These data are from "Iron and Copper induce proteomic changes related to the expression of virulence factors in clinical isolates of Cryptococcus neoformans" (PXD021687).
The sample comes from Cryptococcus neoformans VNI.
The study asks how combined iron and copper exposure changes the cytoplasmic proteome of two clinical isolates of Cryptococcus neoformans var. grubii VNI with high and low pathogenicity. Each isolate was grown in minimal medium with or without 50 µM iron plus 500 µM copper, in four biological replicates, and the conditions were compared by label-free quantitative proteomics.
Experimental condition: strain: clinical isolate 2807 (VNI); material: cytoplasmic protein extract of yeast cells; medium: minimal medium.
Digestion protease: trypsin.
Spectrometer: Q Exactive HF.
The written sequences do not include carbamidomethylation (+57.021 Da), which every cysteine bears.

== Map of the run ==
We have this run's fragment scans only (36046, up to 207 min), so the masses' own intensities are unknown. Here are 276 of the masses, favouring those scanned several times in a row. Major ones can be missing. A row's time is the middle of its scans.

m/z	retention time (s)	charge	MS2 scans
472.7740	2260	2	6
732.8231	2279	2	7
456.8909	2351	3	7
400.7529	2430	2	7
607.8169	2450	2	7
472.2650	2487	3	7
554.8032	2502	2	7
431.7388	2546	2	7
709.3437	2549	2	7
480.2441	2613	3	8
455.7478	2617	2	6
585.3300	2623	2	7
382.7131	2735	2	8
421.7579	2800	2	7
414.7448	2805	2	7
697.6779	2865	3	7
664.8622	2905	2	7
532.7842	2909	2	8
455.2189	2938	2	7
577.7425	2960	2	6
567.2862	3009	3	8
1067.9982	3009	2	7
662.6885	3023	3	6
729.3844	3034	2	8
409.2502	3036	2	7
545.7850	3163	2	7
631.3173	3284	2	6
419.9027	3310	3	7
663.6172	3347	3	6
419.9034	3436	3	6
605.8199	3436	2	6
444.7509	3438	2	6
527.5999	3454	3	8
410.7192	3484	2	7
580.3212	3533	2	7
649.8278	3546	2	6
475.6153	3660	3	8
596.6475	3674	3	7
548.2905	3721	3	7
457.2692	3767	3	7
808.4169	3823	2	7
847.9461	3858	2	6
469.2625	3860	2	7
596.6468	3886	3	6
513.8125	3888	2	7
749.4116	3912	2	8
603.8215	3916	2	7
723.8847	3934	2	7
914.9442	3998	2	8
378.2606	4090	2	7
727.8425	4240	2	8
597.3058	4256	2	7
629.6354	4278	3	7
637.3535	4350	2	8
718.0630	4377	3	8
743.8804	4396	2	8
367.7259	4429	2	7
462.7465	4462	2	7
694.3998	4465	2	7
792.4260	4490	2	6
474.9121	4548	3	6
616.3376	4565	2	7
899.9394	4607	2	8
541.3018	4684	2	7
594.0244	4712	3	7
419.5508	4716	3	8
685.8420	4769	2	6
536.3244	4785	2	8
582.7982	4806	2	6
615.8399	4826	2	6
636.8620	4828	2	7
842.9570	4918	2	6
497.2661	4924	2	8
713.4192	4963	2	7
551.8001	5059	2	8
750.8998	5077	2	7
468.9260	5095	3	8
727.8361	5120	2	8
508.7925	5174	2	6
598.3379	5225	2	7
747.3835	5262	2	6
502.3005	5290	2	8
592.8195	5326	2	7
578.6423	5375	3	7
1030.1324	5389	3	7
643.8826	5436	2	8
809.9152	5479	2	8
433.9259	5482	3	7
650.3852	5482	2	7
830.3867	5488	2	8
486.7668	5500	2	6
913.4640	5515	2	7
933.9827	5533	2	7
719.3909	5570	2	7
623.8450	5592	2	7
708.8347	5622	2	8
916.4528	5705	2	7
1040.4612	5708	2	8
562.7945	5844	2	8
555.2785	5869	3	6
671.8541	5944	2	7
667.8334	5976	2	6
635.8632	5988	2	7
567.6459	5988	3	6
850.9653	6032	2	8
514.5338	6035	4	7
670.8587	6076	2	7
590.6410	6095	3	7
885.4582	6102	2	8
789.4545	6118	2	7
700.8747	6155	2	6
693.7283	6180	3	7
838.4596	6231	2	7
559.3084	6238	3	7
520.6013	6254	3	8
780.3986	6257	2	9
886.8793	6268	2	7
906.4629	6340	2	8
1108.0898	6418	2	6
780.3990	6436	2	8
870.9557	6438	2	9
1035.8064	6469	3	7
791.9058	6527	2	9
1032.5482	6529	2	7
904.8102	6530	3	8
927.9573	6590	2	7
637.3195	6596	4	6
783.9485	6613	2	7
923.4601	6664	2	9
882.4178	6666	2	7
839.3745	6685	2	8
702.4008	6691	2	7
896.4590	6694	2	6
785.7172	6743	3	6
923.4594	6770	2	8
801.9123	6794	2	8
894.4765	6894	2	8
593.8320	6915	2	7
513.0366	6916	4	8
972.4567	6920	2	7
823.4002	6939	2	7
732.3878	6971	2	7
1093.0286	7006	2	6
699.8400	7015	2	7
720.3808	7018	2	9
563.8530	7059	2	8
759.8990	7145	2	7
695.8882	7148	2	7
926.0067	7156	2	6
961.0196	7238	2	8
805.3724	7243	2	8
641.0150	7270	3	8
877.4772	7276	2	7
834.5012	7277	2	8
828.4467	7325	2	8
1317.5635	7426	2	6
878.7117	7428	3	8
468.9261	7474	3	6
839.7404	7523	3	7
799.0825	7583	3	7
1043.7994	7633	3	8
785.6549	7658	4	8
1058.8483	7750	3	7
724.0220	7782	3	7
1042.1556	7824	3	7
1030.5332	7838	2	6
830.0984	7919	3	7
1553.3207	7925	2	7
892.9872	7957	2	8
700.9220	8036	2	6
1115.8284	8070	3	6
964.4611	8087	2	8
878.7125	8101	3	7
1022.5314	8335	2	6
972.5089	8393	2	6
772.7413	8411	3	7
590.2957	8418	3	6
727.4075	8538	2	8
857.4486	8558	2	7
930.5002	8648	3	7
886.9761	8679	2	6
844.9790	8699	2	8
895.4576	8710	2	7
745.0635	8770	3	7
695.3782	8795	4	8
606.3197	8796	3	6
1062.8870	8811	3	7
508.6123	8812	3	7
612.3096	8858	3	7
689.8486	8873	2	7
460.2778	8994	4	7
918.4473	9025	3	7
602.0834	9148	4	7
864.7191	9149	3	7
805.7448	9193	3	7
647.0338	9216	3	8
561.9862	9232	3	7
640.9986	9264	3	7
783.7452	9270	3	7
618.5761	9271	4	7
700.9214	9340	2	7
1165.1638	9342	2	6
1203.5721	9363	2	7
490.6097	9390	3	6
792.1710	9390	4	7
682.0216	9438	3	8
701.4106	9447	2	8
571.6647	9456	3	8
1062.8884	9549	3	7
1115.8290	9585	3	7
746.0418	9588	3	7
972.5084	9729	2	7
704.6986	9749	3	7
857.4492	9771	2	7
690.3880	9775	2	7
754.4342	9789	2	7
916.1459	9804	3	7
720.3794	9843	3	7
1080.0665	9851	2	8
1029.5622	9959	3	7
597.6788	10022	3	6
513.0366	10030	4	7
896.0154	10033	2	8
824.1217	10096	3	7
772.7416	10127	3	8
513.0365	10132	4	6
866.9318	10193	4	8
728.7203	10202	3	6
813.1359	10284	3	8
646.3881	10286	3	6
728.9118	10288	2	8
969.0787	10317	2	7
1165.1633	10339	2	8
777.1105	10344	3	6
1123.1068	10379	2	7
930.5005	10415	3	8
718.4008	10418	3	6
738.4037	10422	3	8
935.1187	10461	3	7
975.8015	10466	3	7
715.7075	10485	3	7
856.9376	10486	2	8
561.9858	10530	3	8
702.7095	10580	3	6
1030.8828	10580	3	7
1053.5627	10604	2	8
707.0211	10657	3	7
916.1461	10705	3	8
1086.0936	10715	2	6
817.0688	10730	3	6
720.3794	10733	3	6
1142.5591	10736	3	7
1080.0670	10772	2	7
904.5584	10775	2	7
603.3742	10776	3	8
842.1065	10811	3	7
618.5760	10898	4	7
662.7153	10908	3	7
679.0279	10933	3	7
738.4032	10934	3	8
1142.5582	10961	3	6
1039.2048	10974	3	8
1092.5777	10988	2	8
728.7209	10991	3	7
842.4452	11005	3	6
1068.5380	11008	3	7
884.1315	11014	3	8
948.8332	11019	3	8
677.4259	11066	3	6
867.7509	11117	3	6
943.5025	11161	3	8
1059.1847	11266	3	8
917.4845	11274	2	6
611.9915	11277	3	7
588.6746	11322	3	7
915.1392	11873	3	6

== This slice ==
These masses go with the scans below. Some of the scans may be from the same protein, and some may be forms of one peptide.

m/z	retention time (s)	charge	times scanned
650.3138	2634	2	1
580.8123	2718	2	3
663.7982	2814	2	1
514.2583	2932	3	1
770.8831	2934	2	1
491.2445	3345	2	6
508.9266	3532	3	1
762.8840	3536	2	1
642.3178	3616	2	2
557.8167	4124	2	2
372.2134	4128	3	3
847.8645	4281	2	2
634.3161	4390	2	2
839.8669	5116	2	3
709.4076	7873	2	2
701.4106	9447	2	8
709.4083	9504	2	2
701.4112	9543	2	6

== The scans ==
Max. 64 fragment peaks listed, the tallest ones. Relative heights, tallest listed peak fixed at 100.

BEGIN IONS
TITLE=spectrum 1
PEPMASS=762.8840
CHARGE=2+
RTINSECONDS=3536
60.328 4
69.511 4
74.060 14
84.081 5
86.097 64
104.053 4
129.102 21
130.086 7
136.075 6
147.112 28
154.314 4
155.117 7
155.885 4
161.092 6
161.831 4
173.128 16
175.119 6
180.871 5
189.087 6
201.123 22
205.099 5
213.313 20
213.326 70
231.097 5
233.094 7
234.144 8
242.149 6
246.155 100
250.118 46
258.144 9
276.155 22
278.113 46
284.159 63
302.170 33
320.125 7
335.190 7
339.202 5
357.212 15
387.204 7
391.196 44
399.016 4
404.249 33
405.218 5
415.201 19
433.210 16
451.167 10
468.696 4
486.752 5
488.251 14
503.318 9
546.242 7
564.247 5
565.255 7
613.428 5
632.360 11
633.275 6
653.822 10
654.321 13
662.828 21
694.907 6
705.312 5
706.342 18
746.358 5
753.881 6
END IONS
ID: LSTMMSIEEVKEK
Probability correct: 99%
Protein: Fatty acid synthase subunit beta, fungi type (CNAG_02099, J9VVH4)
Fragment ions: 86.097 [L/I immonium], 284.159 [b(3)-18], 404.249 [y(3)], 302.170 [b(3)], 147.112 [y(1)], 201.123 [b(2)], 276.155 [y(2)], 129.102 [y(1)-18], 662.828 [y(11)^2], 415.201 [b(4)-18], 706.342 [y(12)^2], 433.210 [b(4)], 173.128 [a(2)], 357.212 [EVK internal], 74.060 [T immonium], 654.321 [y(11)-18^2 iso1], 632.360 [y(5)], 451.167 [STMM internal], 653.822 [y(11)-18^2], 503.318 [y(4)], 258.144 [y(2)-18], 233.094 [TM internal], 320.125 [STM internal], 130.086 [y(1)-17], 546.242 [b(5)-18], 753.881 [p-18^2], 189.087 [ST internal], 633.275 [b(6)-18], 161.092 [ST-28 internal], 564.247 [b(5)], 205.099 [TM-28 internal], 746.358 [b(7)-18], 84.081 [K-17 immonium], 405.218 [a(4)], 339.202 [EVK-18 internal], 104.053 [M immonium]

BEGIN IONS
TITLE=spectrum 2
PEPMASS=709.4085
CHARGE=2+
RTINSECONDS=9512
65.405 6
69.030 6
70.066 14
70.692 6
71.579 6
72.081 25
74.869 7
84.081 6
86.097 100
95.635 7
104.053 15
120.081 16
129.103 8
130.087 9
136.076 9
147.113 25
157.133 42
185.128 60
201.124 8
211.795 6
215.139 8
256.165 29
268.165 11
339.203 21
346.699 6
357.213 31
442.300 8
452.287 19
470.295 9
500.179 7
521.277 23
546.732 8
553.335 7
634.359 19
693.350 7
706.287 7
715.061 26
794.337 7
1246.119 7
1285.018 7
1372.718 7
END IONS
ID: ALATLTNVLNM(+15.99)LK
Probability correct: 99%
Protein: Fatty acid synthase subunit beta, fungi type (CNAG_02099, J9VVH4)
Fragment ions: 86.097 [L/I immonium], 185.128 [b(2)], 157.133 [a(2)], 357.213 [b(4)], 256.165 [b(3)], 147.113 [y(1)], 72.081 [V immonium], 521.277 [y(4)], 339.203 [b(4)-18], 634.359 [y(5)], 452.287 [b(5)-18], 104.053 [M immonium], 470.295 [b(5)], 130.087 [y(1)-17], 129.103 [y(1)-18], 215.139 [TL internal], 442.300 [a(5)], 553.335 [b(6)-18], 84.081 [K-17 immonium]

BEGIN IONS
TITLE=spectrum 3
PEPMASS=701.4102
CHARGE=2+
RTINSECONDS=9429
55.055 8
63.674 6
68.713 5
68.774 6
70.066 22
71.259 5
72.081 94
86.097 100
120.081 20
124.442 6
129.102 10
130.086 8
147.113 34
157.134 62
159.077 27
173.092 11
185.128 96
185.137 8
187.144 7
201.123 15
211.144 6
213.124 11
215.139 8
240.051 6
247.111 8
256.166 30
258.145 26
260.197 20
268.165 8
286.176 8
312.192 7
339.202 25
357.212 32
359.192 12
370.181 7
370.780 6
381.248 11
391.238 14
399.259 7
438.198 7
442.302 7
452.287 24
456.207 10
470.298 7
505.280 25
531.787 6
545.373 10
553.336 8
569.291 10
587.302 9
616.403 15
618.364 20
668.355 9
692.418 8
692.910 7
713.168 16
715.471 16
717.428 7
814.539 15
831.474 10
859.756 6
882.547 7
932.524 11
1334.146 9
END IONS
Against scan 2, the neutral mass is about 16.00 Da lighter. The peaks in common include scan 2's b(2), b(3), b(4), b(5) and y(1). Moved by the same mass: scan 2's y(4) to 505.280, y(5) to 618.364.
ID: ALATLTNVLNMLK
Probability correct: 99%
Protein: Fatty acid synthase subunit beta, fungi type (CNAG_02099, J9VVH4)
Fragment ions: 86.097 [L/I immonium], 185.128 [b(2)], 72.081 [V immonium], 157.134 [a(2)], 147.113 [y(1)], 357.212 [b(4)], 256.166 [b(3)], 339.202 [b(4)-18], 505.280 [y(4)], 452.287 [b(5)-18], 260.197 [y(2)], 618.364 [y(5)], 391.238 [y(3)], 932.524 [y(8)], 173.092 [AT internal], 831.474 [y(7)], 129.102 [y(1)-18], 668.355 [b(7)-17], 553.336 [b(6)-18], 286.176 [LAT internal], 268.165 [LAT-18 internal], 130.086 [y(1)-17], 215.139 [TL internal], 717.428 [y(6)], 187.144 [TL-28 internal], 442.302 [a(5)], 470.298 [b(5)], 399.259 [LATL internal]

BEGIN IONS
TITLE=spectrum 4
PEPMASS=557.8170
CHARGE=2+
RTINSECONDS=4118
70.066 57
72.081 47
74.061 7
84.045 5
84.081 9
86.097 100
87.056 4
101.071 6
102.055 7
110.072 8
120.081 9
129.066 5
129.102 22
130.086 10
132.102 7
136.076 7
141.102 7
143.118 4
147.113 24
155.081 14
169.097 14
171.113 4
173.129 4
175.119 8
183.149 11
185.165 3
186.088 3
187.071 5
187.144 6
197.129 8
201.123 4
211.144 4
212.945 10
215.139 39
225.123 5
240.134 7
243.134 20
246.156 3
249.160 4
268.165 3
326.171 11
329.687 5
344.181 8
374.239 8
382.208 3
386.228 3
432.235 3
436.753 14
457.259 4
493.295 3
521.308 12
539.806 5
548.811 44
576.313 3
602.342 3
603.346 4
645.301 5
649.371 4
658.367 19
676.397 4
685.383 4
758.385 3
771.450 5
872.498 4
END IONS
ID: ELTIHFGGIK
Probability correct: 99%
Protein: Fatty acid synthase subunit beta, fungi type (CNAG_02099, J9VVH4)
Fragment ions: 86.097 [L/I immonium], 548.811 [p-18^2], 215.139 [a(2)], 147.113 [y(1)], 129.102 [y(1)-18], 243.134 [b(2)], 658.367 [y(6)], 436.753 [y(8)^2], 521.308 [y(5)], 326.171 [b(3)-18], 130.086 [y(1)-17], 84.081 [K-17 immonium], 120.081 [F immonium], 344.181 [b(3)], 110.072 [H immonium], 374.239 [y(4)], 74.061 [T immonium], 102.055 [a(1)], 225.123 [b(2)-18], 329.687 [y(6)^2], 84.045 [E-18 immonium], 771.450 [y(7)], 872.498 [y(8)], 143.118 [GI-28 internal], 171.113 [GI internal], 493.295 [y(9)^2], 576.313 [b(5)-18], 386.228 [y(7)^2]

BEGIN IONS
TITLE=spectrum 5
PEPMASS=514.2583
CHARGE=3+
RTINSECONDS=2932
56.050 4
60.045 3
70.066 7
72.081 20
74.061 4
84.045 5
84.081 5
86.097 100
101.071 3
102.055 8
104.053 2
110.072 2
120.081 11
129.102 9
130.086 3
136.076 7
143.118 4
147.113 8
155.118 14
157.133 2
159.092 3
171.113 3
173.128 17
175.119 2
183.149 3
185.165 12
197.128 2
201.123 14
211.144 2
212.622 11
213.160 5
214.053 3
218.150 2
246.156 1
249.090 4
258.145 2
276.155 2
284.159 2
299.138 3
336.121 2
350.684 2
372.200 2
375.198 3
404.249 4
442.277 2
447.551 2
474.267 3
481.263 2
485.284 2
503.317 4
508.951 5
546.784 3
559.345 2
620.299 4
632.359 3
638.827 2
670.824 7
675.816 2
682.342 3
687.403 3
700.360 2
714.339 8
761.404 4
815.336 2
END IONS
Compared with scan 1, the neutral mass is about 16.00 Da heavier. The peaks in common include scan 1's b(2), y(1), y(2), y(3), y(4) and y(5). Shifted by that mass, divided by the ion's charge: that scan's y(11)^2 to 670.824, y(12)^2 to 714.339.
ID: LSTM(+15.99)MSIEEVKEK
Probability correct: 85%
Not ruled out: LSTMM(+15.99)SIEEVKEK, 15%
These differ only in where the modification sits.
Protein: Fatty acid synthase subunit beta, fungi type (CNAG_02099, J9VVH4)
Fragment ions (best match): 86.097 [L/I immonium], 72.081 [V immonium], 173.128 [a(2)], 201.123 [b(2)], 129.102 [y(1)-18], 102.055 [E immonium], 147.113 [y(1)], 714.339 [y(12)^2], 670.824 [y(11)^2], 84.045 [E-18 immonium], 84.081 [K-17 immonium], 503.317 [y(4)], 404.249 [y(3)], 620.299 [y(10)^2], 249.090 [TM(+15.99) internal], 74.061 [y(1)^2], 761.404 [y(6)], 632.359 [y(5)], 130.086 [y(1)-17], 546.784 [y(9)^2], 60.045 [S immonium], 682.342 [y(12)-64^2], 276.155 [y(2)], 104.053 [M immonium], 258.145 [y(2)-18], 336.121 [STM(+15.99) internal], 447.551 [y(11)^3], 284.159 [b(3)-18], 638.827 [y(11)-64^2], 372.200 [y(6)-18^2], 481.263 [y(8)^2]

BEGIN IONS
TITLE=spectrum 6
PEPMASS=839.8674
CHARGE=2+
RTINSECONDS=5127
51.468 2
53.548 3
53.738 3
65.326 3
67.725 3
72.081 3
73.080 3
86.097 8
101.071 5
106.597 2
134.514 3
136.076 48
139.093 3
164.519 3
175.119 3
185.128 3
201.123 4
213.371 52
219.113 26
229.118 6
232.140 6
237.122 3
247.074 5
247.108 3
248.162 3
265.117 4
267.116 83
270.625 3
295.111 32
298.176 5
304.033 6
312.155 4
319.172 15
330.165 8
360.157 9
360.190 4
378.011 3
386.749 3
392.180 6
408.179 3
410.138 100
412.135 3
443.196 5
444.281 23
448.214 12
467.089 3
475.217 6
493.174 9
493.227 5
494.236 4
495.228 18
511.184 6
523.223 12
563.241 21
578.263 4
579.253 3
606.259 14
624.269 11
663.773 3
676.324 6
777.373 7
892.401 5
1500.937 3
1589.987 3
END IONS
ID: YMDLTYDTIDESGR
Probability correct: 99%
Protein: Fatty acid synthase subunit beta, fungi type (CNAG_02099, J9VVH4)
Fragment ions: 410.138 [b(3)], 267.116 [a(2)], 136.076 [Y immonium], 295.111 [b(2)], 563.241 [y(5)], 495.228 [a(4)], 319.172 [y(3)], 606.259 [b(5)-18], 448.214 [y(4)], 523.223 [b(4)], 624.269 [b(5)], 360.157 [MDL internal], 330.165 [DLT internal], 86.097 [L/I immonium], 777.373 [y(7)], 229.118 [DL internal], 676.324 [y(6)], 232.140 [y(2)], 247.074 [MD internal], 493.227 [DLTY internal], 892.401 [y(8)], 201.123 [DL-28 internal], 265.117 [TY internal], 312.155 [DLT-18 internal], 247.108 [TY-18 internal], 175.119 [y(1)], 237.122 [TY-28 internal]

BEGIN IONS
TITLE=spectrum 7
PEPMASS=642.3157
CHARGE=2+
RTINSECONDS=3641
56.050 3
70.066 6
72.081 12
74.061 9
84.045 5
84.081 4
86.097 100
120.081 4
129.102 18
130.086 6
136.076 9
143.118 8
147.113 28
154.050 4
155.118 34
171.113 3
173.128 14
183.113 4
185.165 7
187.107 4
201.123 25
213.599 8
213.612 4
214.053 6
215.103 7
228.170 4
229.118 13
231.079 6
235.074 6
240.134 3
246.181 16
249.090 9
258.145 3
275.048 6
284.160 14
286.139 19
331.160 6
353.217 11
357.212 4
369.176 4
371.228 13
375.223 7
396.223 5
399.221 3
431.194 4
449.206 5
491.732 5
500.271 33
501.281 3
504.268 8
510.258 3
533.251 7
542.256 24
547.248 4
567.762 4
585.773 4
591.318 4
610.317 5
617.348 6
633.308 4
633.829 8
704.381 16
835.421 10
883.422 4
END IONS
Compared with scan 5, the neutral mass is about 257.14 Da lighter. Shared peaks include that scan's b(2) and y(1). Moved by the same mass, divided by the ion's charge: that scan's y(4) to 246.181 (y(2) here), y(5) to 375.223 (y(3) here), y(6) to 504.268 (y(4) here), y(10)^2 to 491.732 (y(8)^2 here), y(11)^2 to 542.256 (y(9)^2 here).
ID: LSTM(+15.99)MSIEEVK
Probability correct: 99%
Protein: Fatty acid synthase subunit beta, fungi type (CNAG_02099, J9VVH4)
Fragment ions: 86.097 [L/I immonium], 147.113 [y(1)], 201.123 [b(2)], 542.256 [y(9)^2], 129.102 [y(1)-18], 246.181 [y(2)], 704.381 [y(6)], 173.128 [a(2)], 284.160 [b(3)-18], 229.118 [EV internal], 72.081 [V immonium], 835.421 [y(7)], 74.061 [T immonium], 249.090 [TM(+15.99) internal], 504.268 [y(4)], 375.223 [y(3)], 533.251 [y(9)-18^2], 231.079 [TM(+15.99)-18 internal], 617.348 [y(5)], 130.086 [y(1)-17], 84.045 [E-18 immonium], 491.732 [y(8)^2], 449.206 [b(4)], 610.317 [p-64^2], 431.194 [b(4)-18], 357.212 [y(3)-18], 84.081 [K-17 immonium], 183.113 [b(2)-18], 228.170 [y(2)-18], 585.773 [y(10)^2], 633.308 [p-18^2], 510.258 [y(9)-64^2]

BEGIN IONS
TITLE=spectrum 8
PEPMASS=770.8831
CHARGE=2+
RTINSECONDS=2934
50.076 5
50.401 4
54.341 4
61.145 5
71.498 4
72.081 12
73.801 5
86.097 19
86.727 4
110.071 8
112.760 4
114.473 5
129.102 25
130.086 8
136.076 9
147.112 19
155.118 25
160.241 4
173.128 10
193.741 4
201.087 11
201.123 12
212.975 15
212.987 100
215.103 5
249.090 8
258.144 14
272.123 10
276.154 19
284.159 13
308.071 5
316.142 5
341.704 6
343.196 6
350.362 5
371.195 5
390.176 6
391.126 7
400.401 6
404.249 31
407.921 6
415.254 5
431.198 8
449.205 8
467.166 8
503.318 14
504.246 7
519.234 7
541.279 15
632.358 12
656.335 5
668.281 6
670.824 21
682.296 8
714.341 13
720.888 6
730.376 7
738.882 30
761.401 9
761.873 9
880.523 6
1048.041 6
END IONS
The same neutral mass as scan 5, at another charge and at about the same time. Recurring here: that scan's y(1), y(2), y(3), y(4), y(5), y(6), y(11)^2 and y(12)^2.
ID: LSTM(+15.99)MSIEEVKEK
Probability correct: 95%
Protein: Fatty acid synthase subunit beta, fungi type (CNAG_02099, J9VVH4)
Fragment ions: 404.249 [y(3)], 738.882 [p-64^2], 129.102 [y(1)-18], 670.824 [y(11)^2], 86.097 [L/I immonium], 147.112 [y(1)], 276.154 [y(2)], 503.318 [y(4)], 258.144 [y(2)-18], 284.159 [b(3)-18], 714.341 [y(12)^2], 72.081 [V immonium], 201.123 [b(2)], 632.358 [y(5)], 173.128 [a(2)], 761.873 [p-18^2], 761.401 [y(6)], 449.205 [b(4)], 431.198 [b(4)-18], 130.086 [y(1)-17]

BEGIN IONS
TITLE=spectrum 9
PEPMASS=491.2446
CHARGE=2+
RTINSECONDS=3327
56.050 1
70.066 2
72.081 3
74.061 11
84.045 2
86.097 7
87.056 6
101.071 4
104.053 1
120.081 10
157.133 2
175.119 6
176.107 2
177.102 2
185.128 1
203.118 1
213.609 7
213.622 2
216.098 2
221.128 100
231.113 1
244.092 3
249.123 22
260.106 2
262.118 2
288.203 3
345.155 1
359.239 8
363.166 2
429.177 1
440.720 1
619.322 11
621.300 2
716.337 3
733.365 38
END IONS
ID: TFNEMALR
Probability correct: 99%
Protein: Fatty acid synthase subunit beta, fungi type (CNAG_02099, J9VVH4)
Fragment ions: 221.128 [a(2)], 733.365 [y(6)], 249.123 [b(2)], 619.322 [y(5)], 74.061 [a(1)], 120.081 [F immonium], 359.239 [y(3)], 86.097 [L/I immonium], 87.056 [N immonium], 175.119 [y(1)], 288.203 [y(2)], 244.092 [NE internal], 716.337 [y(6)-17], 363.166 [b(3)], 262.118 [FN internal], 84.045 [E-18 immonium], 216.098 [NE-28 internal], 157.133 [AL-28 internal], 231.113 [b(2)-18], 185.128 [AL internal], 440.720 [y(7)^2], 104.053 [M immonium], 345.155 [b(3)-18]

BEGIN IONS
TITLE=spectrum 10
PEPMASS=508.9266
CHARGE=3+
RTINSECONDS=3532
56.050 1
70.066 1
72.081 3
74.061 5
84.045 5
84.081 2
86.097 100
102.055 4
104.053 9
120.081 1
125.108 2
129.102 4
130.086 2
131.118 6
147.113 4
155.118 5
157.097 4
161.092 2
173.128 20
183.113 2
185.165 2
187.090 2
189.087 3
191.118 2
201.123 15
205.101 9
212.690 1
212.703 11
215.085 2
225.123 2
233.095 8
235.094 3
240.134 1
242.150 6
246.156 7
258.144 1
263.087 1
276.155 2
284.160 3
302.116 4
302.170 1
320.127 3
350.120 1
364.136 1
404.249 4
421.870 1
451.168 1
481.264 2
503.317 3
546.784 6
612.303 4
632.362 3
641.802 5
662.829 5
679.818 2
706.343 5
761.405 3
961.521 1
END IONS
Same neutral mass as scan 1, at another charge and at about the same time. The peaks in common include scan 1's b(3), y(1), y(2), y(3), y(4), y(5), y(11)^2 and y(12)^2.
ID: LSTMMSIEEVKEK
Probability correct: 99%
Protein: Fatty acid synthase subunit beta, fungi type (CNAG_02099, J9VVH4)
Fragment ions: 86.097 [L/I immonium], 173.128 [a(2)], 201.123 [b(2)], 205.101 [TM-28 internal], 104.053 [M immonium], 233.095 [TM internal], 546.784 [y(9)^2], 662.829 [y(11)^2], 706.343 [y(12)^2], 74.061 [y(1)^2], 84.045 [E-18 immonium], 404.249 [y(3)], 612.303 [y(10)^2], 129.102 [y(1)-18], 302.116 [STM-18 internal], 102.055 [E immonium], 147.113 [y(1)], 284.160 [b(3)-18], 761.405 [y(6)], 632.362 [y(5)], 72.081 [V immonium], 320.127 [STM internal], 189.087 [ST internal], 503.317 [y(4)], 235.094 [MM-28 internal], 276.155 [y(2)], 215.085 [TM-18 internal], 183.113 [b(2)-18], 84.081 [K-17 immonium], 130.086 [y(1)-17], 161.092 [ST-28 internal], 481.264 [y(8)^2], 961.521 [y(8)], 263.087 [MM internal], 350.120 [MMS internal], 364.136 [TMM internal], 302.170 [b(3)], 451.168 [STMM internal], 258.144 [y(2)-18]

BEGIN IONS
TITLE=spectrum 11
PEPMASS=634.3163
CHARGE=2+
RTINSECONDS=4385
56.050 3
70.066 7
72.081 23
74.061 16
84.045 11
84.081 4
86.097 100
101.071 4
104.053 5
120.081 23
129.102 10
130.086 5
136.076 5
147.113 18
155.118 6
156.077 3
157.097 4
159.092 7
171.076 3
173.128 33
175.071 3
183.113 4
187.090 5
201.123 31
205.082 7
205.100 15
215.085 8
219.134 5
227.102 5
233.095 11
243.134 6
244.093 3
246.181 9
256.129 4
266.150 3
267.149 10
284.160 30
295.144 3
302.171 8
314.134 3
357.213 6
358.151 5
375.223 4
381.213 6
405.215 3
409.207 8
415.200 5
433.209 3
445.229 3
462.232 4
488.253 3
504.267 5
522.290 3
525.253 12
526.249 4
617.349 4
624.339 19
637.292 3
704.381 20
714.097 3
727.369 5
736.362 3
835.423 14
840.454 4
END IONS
Relative to scan 7, the neutral mass is about 16.00 Da lighter. Shared peaks include that scan's b(2), y(1), y(2), y(3), y(4), y(5), y(6) and y(7). Moved by the same mass: scan 7's b(4) to 433.209.
ID: LSTMMSIEEVK
Probability correct: 99%
Protein: Fatty acid synthase subunit beta, fungi type (CNAG_02099, J9VVH4)
Fragment ions: 86.097 [L/I immonium], 173.128 [a(2)], 201.123 [b(2)], 284.160 [b(3)-18], 72.081 [V immonium], 704.381 [y(6)], 147.113 [y(1)], 74.061 [T immonium], 205.100 [TM-28 internal], 835.423 [y(7)], 525.253 [y(9)-18^2], 84.045 [E-18 immonium], 233.095 [TM internal], 129.102 [y(1)-18], 246.181 [y(2)], 302.171 [b(3)], 215.085 [TM-18 internal], 409.207 [y(7)-18^2], 357.213 [y(3)-18], 243.134 [IE internal], 104.053 [M immonium], 415.200 [b(4)-18], 130.086 [y(1)-17], 504.267 [y(4)], 375.223 [y(3)], 617.349 [y(5)], 183.113 [b(2)-18], 84.081 [K-17 immonium], 405.215 [a(4)], 433.209 [b(4)]

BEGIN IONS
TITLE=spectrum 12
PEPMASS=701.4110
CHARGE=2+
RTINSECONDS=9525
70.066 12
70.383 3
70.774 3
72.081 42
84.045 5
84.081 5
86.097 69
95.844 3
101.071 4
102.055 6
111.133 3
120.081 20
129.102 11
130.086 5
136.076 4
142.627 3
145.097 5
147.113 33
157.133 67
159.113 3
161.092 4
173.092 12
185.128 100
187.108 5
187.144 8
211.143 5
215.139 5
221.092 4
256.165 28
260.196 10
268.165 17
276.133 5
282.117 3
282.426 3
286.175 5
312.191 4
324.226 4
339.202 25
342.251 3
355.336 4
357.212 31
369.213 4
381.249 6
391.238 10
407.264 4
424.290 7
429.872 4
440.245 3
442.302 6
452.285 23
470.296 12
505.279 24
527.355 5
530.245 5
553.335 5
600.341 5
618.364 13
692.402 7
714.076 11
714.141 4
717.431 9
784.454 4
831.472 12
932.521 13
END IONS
Same precursor as scan 3, but 2 min later. Recurring here: that scan's y(1), y(2), y(3), y(4), y(5), y(6), y(7) and y(8).
ID: ALATLTNVLNMLK
Probability correct: 99%
Protein: Fatty acid synthase subunit beta, fungi type (CNAG_02099, J9VVH4)
Fragment ions: 185.128 [b(2)], 86.097 [L/I immonium], 157.133 [a(2)], 72.081 [V immonium], 147.113 [y(1)], 357.212 [b(4)], 256.165 [b(3)], 339.202 [b(4)-18], 505.279 [y(4)], 452.285 [b(5)-18], 268.165 [LAT-18 internal], 618.364 [y(5)], 932.521 [y(8)], 831.472 [y(7)], 173.092 [AT internal], 470.296 [b(5)], 129.102 [y(1)-18], 260.196 [y(2)], 391.238 [y(3)], 717.431 [y(6)], 187.144 [TL-28 internal], 692.402 [p-18^2], 442.302 [a(5)], 215.139 [TL internal], 286.175 [LAT internal], 145.097 [AT-28 internal], 553.335 [b(6)-18], 130.086 [y(1)-17], 84.081 [K-17 immonium], 600.341 [y(11)-18^2], 784.454 [b(8)]

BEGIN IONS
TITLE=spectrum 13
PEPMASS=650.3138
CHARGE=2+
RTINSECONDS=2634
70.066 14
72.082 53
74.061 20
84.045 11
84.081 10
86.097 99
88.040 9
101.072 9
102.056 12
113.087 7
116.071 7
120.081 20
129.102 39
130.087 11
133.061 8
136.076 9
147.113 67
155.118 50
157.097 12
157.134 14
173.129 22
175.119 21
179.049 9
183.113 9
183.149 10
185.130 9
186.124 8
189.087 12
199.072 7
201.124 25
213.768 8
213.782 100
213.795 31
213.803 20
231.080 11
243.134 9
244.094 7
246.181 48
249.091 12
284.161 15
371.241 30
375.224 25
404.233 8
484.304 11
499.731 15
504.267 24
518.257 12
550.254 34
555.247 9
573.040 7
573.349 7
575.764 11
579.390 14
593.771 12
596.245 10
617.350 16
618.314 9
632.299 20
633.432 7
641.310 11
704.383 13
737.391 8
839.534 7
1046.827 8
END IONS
Relative to scan 7, this peptide measures about 16.00 Da heavier. Recurring here: scan 7's b(2), y(1), y(2), y(3), y(4), y(5) and y(6). Moved by the same mass, divided by the ion's charge: scan 7's y(8)^2 to 499.731, y(9)^2 to 550.254, y(10)^2 to 593.771.
ID: LSTM(+15.99)M(+15.99)SIEEVK
Probability correct: 99%
Protein: Fatty acid synthase subunit beta, fungi type (CNAG_02099, J9VVH4)
Fragment ions: 86.097 [L/I immonium], 147.113 [y(1)], 72.082 [V immonium], 246.181 [y(2)], 129.102 [y(1)-18], 550.254 [y(9)^2], 201.124 [b(2)], 375.224 [y(3)], 504.267 [y(4)], 173.129 [a(2)], 74.061 [T immonium], 617.350 [y(5)], 499.731 [y(8)^2], 284.161 [b(3)-18], 704.383 [y(6)], 249.091 [TM(+15.99) internal], 518.257 [y(9)-64^2], 593.771 [y(10)^2], 189.087 [ST internal], 102.056 [E immonium], 130.087 [y(1)-17], 641.310 [p-18^2], 84.045 [E-18 immonium], 231.080 [TM(+15.99)-18 internal], 84.081 [K-17 immonium], 596.245 [b(5)], 183.113 [b(2)-18], 618.314 [p-64^2], 243.134 [IE internal]

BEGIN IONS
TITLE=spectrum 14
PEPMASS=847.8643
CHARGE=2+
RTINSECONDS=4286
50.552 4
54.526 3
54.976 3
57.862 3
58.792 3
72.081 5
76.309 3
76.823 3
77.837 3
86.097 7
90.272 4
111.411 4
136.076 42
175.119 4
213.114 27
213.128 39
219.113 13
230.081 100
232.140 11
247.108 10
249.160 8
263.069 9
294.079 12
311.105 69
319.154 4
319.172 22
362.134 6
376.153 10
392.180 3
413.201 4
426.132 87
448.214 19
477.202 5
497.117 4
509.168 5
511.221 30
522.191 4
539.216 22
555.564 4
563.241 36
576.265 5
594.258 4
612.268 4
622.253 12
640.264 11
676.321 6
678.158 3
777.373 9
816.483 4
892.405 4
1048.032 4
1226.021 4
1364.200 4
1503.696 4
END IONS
Relative to scan 6, this peptide measures about 15.99 Da heavier. Shared peaks include that scan's y(1), y(2), y(3), y(4), y(5), y(6), y(7) and y(8). Moved by the same mass: scan 6's b(2) to 311.105, b(3) to 426.132, b(4) to 539.216, b(5) to 640.264.
ID: YM(+15.99)DLTYDTIDESGR
Probability correct: 99%
Protein: Fatty acid synthase subunit beta, fungi type (CNAG_02099, J9VVH4)
Fragment ions: 426.132 [b(3)], 311.105 [b(2)], 136.076 [Y immonium], 563.241 [y(5)], 511.221 [a(4)], 319.172 [y(3)], 539.216 [b(4)], 448.214 [y(4)], 622.253 [b(5)-18], 640.264 [b(5)], 232.140 [y(2)], 376.153 [M(+15.99)DL internal], 247.108 [b(2)-64], 777.373 [y(7)], 263.069 [M(+15.99)D internal], 86.097 [L/I immonium], 362.134 [b(3)-64], 676.321 [y(6)], 576.265 [b(5)-64], 477.202 [M(+15.99)DLT internal], 175.119 [y(1)], 892.405 [y(8)], 612.268 [a(5)]

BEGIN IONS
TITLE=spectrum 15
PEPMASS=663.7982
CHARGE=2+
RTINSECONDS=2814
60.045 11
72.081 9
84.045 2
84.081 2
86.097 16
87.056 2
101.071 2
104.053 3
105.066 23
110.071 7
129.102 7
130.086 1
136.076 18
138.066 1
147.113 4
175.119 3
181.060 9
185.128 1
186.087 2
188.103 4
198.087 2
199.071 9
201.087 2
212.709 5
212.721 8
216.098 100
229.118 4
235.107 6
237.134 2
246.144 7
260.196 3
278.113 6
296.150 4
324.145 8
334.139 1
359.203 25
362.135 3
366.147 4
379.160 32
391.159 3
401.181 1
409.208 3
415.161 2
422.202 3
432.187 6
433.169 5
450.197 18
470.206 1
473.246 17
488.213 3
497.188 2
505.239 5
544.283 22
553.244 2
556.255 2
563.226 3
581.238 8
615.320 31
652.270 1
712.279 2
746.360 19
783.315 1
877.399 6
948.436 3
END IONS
ID: SQYAMMAANPSR
Probability correct: 99%
Protein: Fatty acid synthase subunit beta, fungi type (CNAG_02099, J9VVH4)
Fragment ions: 216.098 [b(2)], 379.160 [b(3)], 615.320 [y(6)], 359.203 [y(3)], 544.283 [y(5)], 746.360 [y(7)], 450.197 [b(4)], 136.076 [Y immonium], 473.246 [y(4)], 60.045 [a(1)], 199.071 [b(2)-17], 581.238 [b(5)], 877.399 [y(8)], 235.107 [YA internal], 432.187 [b(4)-18], 433.169 [b(4)-17], 188.103 [a(2)], 366.147 [YAM internal], 175.119 [y(1)], 563.226 [b(5)-18], 948.436 [y(9)], 104.053 [M immonium], 422.202 [a(4)], 362.135 [b(3)-17], 87.056 [N immonium], 101.071 [Q immonium], 198.087 [b(2)-18], 712.279 [b(6)], 186.087 [AN internal], 553.244 [a(5)], 497.188 [YAMM internal], 556.255 [y(10)^2], 84.045 [Q-17 immonium], 783.315 [b(7)]

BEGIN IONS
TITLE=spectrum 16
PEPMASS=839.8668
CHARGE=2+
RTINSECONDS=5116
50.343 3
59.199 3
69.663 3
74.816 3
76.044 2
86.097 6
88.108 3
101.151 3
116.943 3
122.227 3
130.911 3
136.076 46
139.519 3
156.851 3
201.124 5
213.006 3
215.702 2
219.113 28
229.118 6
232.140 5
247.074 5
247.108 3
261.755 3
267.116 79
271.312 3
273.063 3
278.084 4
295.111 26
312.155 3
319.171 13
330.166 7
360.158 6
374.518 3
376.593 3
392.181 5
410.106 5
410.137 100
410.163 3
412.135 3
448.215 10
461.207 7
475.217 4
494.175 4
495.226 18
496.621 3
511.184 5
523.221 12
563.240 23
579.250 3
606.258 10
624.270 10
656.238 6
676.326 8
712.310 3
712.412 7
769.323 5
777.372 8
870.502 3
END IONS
Same precursor as scan 6 and at about the same time. Shared peaks include scan 6's b(4), b(5), y(2), y(3), y(4), y(5), y(6) and y(7).
ID: YMDLTYDTIDESGR
Probability correct: 99%
Protein: Fatty acid synthase subunit beta, fungi type (CNAG_02099, J9VVH4)
Fragment ions: 410.137 [b(3)], 267.116 [a(2)], 136.076 [Y immonium], 295.111 [b(2)], 563.240 [y(5)], 495.226 [a(4)], 319.171 [y(3)], 523.221 [b(4)], 606.258 [b(5)-18], 448.215 [y(4)], 624.270 [b(5)], 777.372 [y(7)], 676.326 [y(6)], 330.166 [DLT internal], 461.207 [MDLT internal], 86.097 [L/I immonium], 229.118 [DL internal], 360.158 [MDL internal], 247.074 [MD internal], 232.140 [y(2)], 201.124 [DL-28 internal], 769.323 [b(6)-18], 312.155 [DLT-18 internal]

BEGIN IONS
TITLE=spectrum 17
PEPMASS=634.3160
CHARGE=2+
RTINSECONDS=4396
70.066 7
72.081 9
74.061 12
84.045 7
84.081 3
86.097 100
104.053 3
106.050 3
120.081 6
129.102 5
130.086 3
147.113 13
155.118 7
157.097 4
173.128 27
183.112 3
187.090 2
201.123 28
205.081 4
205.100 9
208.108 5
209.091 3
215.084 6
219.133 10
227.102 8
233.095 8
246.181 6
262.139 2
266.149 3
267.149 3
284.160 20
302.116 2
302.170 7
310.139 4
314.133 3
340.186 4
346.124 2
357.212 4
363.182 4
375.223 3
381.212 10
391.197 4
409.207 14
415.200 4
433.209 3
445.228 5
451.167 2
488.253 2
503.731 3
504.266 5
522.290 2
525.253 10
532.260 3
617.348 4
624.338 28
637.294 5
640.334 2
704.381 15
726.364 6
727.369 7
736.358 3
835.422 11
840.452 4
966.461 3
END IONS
The same precursor as scan 11 and at about the same time. The peaks in common include scan 11's b(4), y(1), y(2), y(3), y(4), y(5), y(6) and y(7).
ID: LSTMMSIEEVK
Probability correct: 99%
Protein: Fatty acid synthase subunit beta, fungi type (CNAG_02099, J9VVH4)
Fragment ions: 86.097 [L/I immonium], 201.123 [b(2)], 173.128 [a(2)], 284.160 [b(3)-18], 704.381 [y(6)], 409.207 [y(7)-18^2], 147.113 [y(1)], 74.061 [T immonium], 835.422 [y(7)], 525.253 [y(9)-18^2], 72.081 [V immonium], 205.100 [TM-28 internal], 233.095 [TM internal], 84.045 [E-18 immonium], 302.170 [b(3)], 246.181 [y(2)], 215.084 [TM-18 internal], 129.102 [y(1)-18], 504.266 [y(4)], 415.200 [b(4)-18], 617.348 [y(5)], 357.212 [y(3)-18], 183.112 [b(2)-18], 375.223 [y(3)], 104.053 [M immonium], 84.081 [K-17 immonium], 433.209 [b(4)], 966.461 [y(8)], 130.086 [y(1)-17], 451.167 [STMM internal]

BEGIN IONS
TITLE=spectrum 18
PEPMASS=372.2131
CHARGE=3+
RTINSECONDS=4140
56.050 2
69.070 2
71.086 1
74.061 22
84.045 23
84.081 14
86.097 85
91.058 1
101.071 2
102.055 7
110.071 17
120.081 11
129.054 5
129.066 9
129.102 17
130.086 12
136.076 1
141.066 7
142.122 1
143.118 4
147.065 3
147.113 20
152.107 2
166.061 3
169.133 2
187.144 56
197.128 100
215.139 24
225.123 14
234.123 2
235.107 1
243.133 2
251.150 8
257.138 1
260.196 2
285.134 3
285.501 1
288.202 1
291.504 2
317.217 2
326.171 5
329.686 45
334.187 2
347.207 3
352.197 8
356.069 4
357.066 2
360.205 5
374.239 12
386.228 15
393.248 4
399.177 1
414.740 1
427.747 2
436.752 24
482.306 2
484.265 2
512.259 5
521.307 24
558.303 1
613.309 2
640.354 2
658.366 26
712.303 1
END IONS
The same neutral mass as scan 4, at another charge and at about the same time. Shared peaks include that scan's b(2), y(1), y(4), y(5), y(6), y(6)^2, y(7)^2 and y(8)^2.
ID: ELTIHFGGIK
Probability correct: 99%
Protein: Fatty acid synthase subunit beta, fungi type (CNAG_02099, J9VVH4)
Fragment ions: 86.097 [L/I immonium], 329.686 [y(6)^2], 658.366 [y(6)], 521.307 [y(5)], 215.139 [a(2)], 436.752 [y(8)^2], 84.045 [E-18 immonium], 74.061 [y(1)^2], 147.113 [y(1)], 129.102 [y(1)-18], 110.071 [H immonium], 386.228 [y(7)^2], 84.081 [K-17 immonium], 225.123 [b(2)-18], 374.239 [y(4)], 130.086 [y(1)-17], 120.081 [F immonium], 251.150 [IH internal], 352.197 [TIH internal], 102.055 [a(1)], 326.171 [b(3)-18], 285.134 [HF internal], 291.504 [y(8)^3], 427.747 [y(8)-18^2], 334.187 [TIH-18 internal], 317.217 [y(3)], 243.133 [b(2)], 260.196 [y(2)], 399.177 [HFGG internal], 257.138 [HF-28 internal]

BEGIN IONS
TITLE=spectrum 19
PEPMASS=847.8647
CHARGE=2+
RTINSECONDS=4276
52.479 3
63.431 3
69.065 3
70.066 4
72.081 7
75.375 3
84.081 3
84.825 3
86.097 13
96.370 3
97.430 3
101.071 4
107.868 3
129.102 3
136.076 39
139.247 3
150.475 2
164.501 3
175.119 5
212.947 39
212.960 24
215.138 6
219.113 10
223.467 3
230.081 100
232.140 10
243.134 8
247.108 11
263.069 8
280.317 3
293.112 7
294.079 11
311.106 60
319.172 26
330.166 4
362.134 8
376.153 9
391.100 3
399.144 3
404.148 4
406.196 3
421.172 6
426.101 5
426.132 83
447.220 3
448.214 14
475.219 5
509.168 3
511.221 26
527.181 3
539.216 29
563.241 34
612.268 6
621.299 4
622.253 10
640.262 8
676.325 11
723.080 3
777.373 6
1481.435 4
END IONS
The same precursor as scan 14 and at about the same time. The peaks in common include that scan's b(5), y(1), y(2), y(3), y(4), y(5), y(6) and y(7).
ID: YM(+15.99)DLTYDTIDESGR
Probability correct: 99%
Protein: Fatty acid synthase subunit beta, fungi type (CNAG_02099, J9VVH4)
Fragment ions: 426.132 [b(3)], 311.106 [b(2)], 136.076 [Y immonium], 563.241 [y(5)], 539.216 [b(4)], 319.172 [y(3)], 511.221 [a(4)], 448.214 [y(4)], 86.097 [L/I immonium], 247.108 [b(2)-64], 676.325 [y(6)], 232.140 [y(2)], 622.253 [b(5)-18], 376.153 [M(+15.99)DL internal], 263.069 [M(+15.99)D internal], 362.134 [b(3)-64], 640.262 [b(5)], 215.138 [LT internal], 777.373 [y(7)], 612.268 [a(5)], 175.119 [y(1)], 475.219 [b(4)-64], 330.166 [DLT internal]

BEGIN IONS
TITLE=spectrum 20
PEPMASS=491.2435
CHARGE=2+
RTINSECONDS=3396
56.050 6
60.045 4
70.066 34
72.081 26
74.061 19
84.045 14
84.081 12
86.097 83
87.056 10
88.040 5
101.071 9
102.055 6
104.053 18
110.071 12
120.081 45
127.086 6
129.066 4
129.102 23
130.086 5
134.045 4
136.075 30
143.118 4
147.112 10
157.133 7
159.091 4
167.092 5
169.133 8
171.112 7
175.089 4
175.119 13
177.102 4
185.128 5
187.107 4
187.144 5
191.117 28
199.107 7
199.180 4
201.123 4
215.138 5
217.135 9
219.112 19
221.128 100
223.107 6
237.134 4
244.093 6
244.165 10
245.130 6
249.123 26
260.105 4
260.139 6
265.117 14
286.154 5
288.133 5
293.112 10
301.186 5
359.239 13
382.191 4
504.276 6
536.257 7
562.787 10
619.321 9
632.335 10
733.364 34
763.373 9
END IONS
The same precursor as scan 9. Shared peaks include that scan's b(2), y(1), y(3), y(5) and y(6).
ID: TFNEMALR
Probability correct: 95%
Protein: Fatty acid synthase subunit beta, fungi type (CNAG_02099, J9VVH4)
Fragment ions: 221.128 [a(2)], 86.097 [L/I immonium], 120.081 [F immonium], 733.364 [y(6)], 249.123 [b(2)], 74.061 [a(1)], 104.053 [M immonium], 84.045 [E-18 immonium], 175.119 [y(1)], 359.239 [y(3)], 87.056 [N immonium], 619.321 [y(5)], 157.133 [AL-28 internal], 244.093 [NE internal], 102.055 [E immonium], 185.128 [AL internal]

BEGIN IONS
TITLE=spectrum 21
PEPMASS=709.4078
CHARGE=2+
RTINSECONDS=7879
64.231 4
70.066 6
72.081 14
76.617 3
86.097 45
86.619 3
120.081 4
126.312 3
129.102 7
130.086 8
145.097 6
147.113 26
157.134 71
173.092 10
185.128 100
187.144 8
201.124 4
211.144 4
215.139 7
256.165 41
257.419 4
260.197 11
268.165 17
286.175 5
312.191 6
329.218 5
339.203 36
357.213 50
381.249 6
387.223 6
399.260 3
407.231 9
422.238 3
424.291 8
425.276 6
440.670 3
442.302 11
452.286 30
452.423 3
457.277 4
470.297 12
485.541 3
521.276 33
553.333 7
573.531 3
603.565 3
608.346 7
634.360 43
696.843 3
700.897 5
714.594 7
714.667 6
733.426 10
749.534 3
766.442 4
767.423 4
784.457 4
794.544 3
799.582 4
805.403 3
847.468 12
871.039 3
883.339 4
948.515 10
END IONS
Same precursor as scan 2, but 27 min earlier. The peaks in common include scan 2's b(2), b(3), b(4), b(5), y(1), y(4) and y(5).
ID: ALATLTNVLNM(+15.99)LK
Probability correct: 99%
Protein: Fatty acid synthase subunit beta, fungi type (CNAG_02099, J9VVH4)
Fragment ions: 185.128 [b(2)], 157.134 [a(2)], 357.213 [b(4)], 86.097 [L/I immonium], 634.360 [y(5)], 256.165 [b(3)], 339.203 [b(4)-18], 521.276 [y(4)], 452.286 [b(5)-18], 147.113 [y(1)], 268.165 [LAT-18 internal], 72.081 [V immonium], 470.297 [b(5)], 847.468 [y(7)], 260.197 [y(2)], 442.302 [a(5)], 173.092 [AT internal], 733.426 [y(6)], 948.515 [y(8)], 407.231 [y(3)], 187.144 [TL-28 internal], 130.086 [y(1)-17], 129.102 [y(1)-18], 553.333 [b(6)-18], 215.139 [TL internal], 608.346 [y(11)-18^2], 387.223 [ATLT internal], 145.097 [AT-28 internal], 700.897 [p-17^2], 286.175 [LAT internal], 329.218 [a(4)], 784.457 [b(8)], 766.442 [b(8)-18], 457.277 [y(4)-64], 767.423 [b(8)-17], 399.260 [LATL internal]

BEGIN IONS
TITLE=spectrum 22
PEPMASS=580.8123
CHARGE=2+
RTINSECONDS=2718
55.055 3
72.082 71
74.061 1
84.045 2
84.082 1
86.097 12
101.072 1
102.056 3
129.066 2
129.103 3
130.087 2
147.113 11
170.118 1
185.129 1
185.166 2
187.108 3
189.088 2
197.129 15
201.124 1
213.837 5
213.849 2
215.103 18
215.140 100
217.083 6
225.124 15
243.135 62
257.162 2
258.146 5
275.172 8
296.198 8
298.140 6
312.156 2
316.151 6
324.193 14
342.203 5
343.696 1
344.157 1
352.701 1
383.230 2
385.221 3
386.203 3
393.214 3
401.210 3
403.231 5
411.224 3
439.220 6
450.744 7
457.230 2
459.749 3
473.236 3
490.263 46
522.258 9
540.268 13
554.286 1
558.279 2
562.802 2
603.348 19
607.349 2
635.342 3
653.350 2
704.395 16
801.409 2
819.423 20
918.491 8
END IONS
ID: EIVDTISQQK
Probability correct: 99%
Protein: Fatty acid synthase subunit beta, fungi type (CNAG_02099, J9VVH4)
Fragment ions: 215.140 [a(2)], 72.082 [V immonium], 243.135 [b(2)], 490.263 [y(4)], 819.423 [y(7)], 603.348 [y(5)], 215.103 [VD internal], 704.395 [y(6)], 225.124 [b(2)-18], 324.193 [b(3)-18], 540.268 [b(5)-18], 86.097 [L/I immonium], 147.113 [y(1)], 275.172 [y(2)], 918.491 [y(8)], 450.744 [y(8)-18^2], 316.151 [VDT internal], 217.083 [DT internal], 298.140 [VDT-18 internal], 439.220 [b(4)-18], 342.203 [b(3)], 403.231 [y(3)], 258.146 [y(2)-17], 473.236 [y(4)-17], 386.203 [y(3)-17], 102.056 [a(1)], 187.108 [VD-28 internal], 385.221 [y(3)-18], 129.103 [y(1)-18], 459.749 [y(8)^2], 401.210 [y(7)-18^2], 257.162 [y(2)-18], 189.088 [DT-28 internal], 457.230 [b(4)], 130.087 [y(1)-17], 558.279 [b(5)], 653.350 [b(6)-18], 801.409 [y(7)-18], 84.045 [E-18 immonium], 344.157 [SQQ internal], 74.061 [T immonium], 352.701 [y(6)^2], 343.696 [y(6)-18^2], 201.124 [IS internal], 101.072 [Q immonium], 84.082 [K-17 immonium]

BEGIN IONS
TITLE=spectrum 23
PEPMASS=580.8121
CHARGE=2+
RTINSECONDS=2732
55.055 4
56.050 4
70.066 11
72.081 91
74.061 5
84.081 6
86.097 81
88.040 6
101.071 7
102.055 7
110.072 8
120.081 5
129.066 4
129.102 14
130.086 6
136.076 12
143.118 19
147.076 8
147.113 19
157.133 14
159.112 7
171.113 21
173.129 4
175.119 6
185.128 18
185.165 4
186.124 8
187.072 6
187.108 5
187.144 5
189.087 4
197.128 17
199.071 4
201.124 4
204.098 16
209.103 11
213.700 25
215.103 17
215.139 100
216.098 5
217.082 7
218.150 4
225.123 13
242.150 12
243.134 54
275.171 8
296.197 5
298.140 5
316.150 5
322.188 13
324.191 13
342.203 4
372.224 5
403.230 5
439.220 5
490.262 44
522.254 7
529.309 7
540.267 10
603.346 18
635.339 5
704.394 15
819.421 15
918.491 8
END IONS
The same precursor as scan 22 and at about the same time. Shared peaks include that scan's y(1), y(2), y(3), y(4), y(5), y(6), y(7) and y(8).
ID: EIVDTISQQK
Probability correct: 99%
Protein: Fatty acid synthase subunit beta, fungi type (CNAG_02099, J9VVH4)
Fragment ions: 215.139 [a(2)], 72.081 [V immonium], 86.097 [L/I immonium], 243.134 [b(2)], 490.262 [y(4)], 147.113 [y(1)], 603.346 [y(5)], 215.103 [VD internal], 704.394 [y(6)], 819.421 [y(7)], 129.102 [y(1)-18], 324.191 [b(3)-18], 225.123 [b(2)-18], 540.267 [b(5)-18], 275.171 [y(2)], 918.491 [y(8)], 217.082 [DT internal], 102.055 [a(1)], 101.071 [Q immonium], 88.040 [D immonium], 84.081 [K-17 immonium], 130.086 [y(1)-17], 187.108 [VD-28 internal], 298.140 [VDT-18 internal], 403.230 [y(3)], 74.061 [T immonium], 316.150 [VDT internal], 216.098 [SQ internal], 439.220 [b(4)-18], 173.129 [IS-28 internal], 201.124 [IS internal], 199.071 [DT-18 internal], 189.087 [DT-28 internal], 342.203 [b(3)]

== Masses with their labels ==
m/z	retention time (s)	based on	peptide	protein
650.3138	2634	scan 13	LSTM(+15.99)M(+15.99)SIEEVK	Fatty acid synthase subunit beta, fungi type (J9VVH4)
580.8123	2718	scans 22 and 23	EIVDTISQQK	Fatty acid synthase subunit beta, fungi type (J9VVH4)
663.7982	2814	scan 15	SQYAMMAANPSR	Fatty acid synthase subunit beta, fungi type (J9VVH4)
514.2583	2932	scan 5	LSTM(+15.99)MSIEEVKEK (site uncertain)	Fatty acid synthase subunit beta, fungi type (J9VVH4)
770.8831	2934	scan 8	LSTM(+15.99)MSIEEVKEK	Fatty acid synthase subunit beta, fungi type (J9VVH4)
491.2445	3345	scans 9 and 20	TFNEMALR	Fatty acid synthase subunit beta, fungi type (J9VVH4)
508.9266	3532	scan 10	LSTMMSIEEVKEK	Fatty acid synthase subunit beta, fungi type (J9VVH4)
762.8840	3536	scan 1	LSTMMSIEEVKEK	Fatty acid synthase subunit beta, fungi type (J9VVH4)
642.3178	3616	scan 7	LSTM(+15.99)MSIEEVK	Fatty acid synthase subunit beta, fungi type (J9VVH4)
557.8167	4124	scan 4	ELTIHFGGIK	Fatty acid synthase subunit beta, fungi type (J9VVH4)
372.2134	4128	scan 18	ELTIHFGGIK	Fatty acid synthase subunit beta, fungi type (J9VVH4)
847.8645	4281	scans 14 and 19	YM(+15.99)DLTYDTIDESGR	Fatty acid synthase subunit beta, fungi type (J9VVH4)
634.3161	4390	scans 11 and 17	LSTMMSIEEVK	Fatty acid synthase subunit beta, fungi type (J9VVH4)
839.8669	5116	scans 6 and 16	YMDLTYDTIDESGR	Fatty acid synthase subunit beta, fungi type (J9VVH4)
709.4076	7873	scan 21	ALATLTNVLNM(+15.99)LK	Fatty acid synthase subunit beta, fungi type (J9VVH4)
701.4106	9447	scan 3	ALATLTNVLNMLK	Fatty acid synthase subunit beta, fungi type (J9VVH4)
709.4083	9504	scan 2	ALATLTNVLNM(+15.99)LK	Fatty acid synthase subunit beta, fungi type (J9VVH4)
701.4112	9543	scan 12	ALATLTNVLNMLK	Fatty acid synthase subunit beta, fungi type (J9VVH4)

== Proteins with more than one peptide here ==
- Scans 1, 2, 3, 4, 5, 6, 7, 8, 9, 10, 11, 12, 13, 14, 15, 16, 17, 18, 19, 20, 21, 22 and 23: 8 peptides of Fatty acid synthase subunit beta, fungi type (CNAG_02099, J9VVH4). These scans cover residues 1741-1750, 1758-1771, 1876-1887, 1891-1908, 1932-1944 and 1953-1965 of its 2514 residues.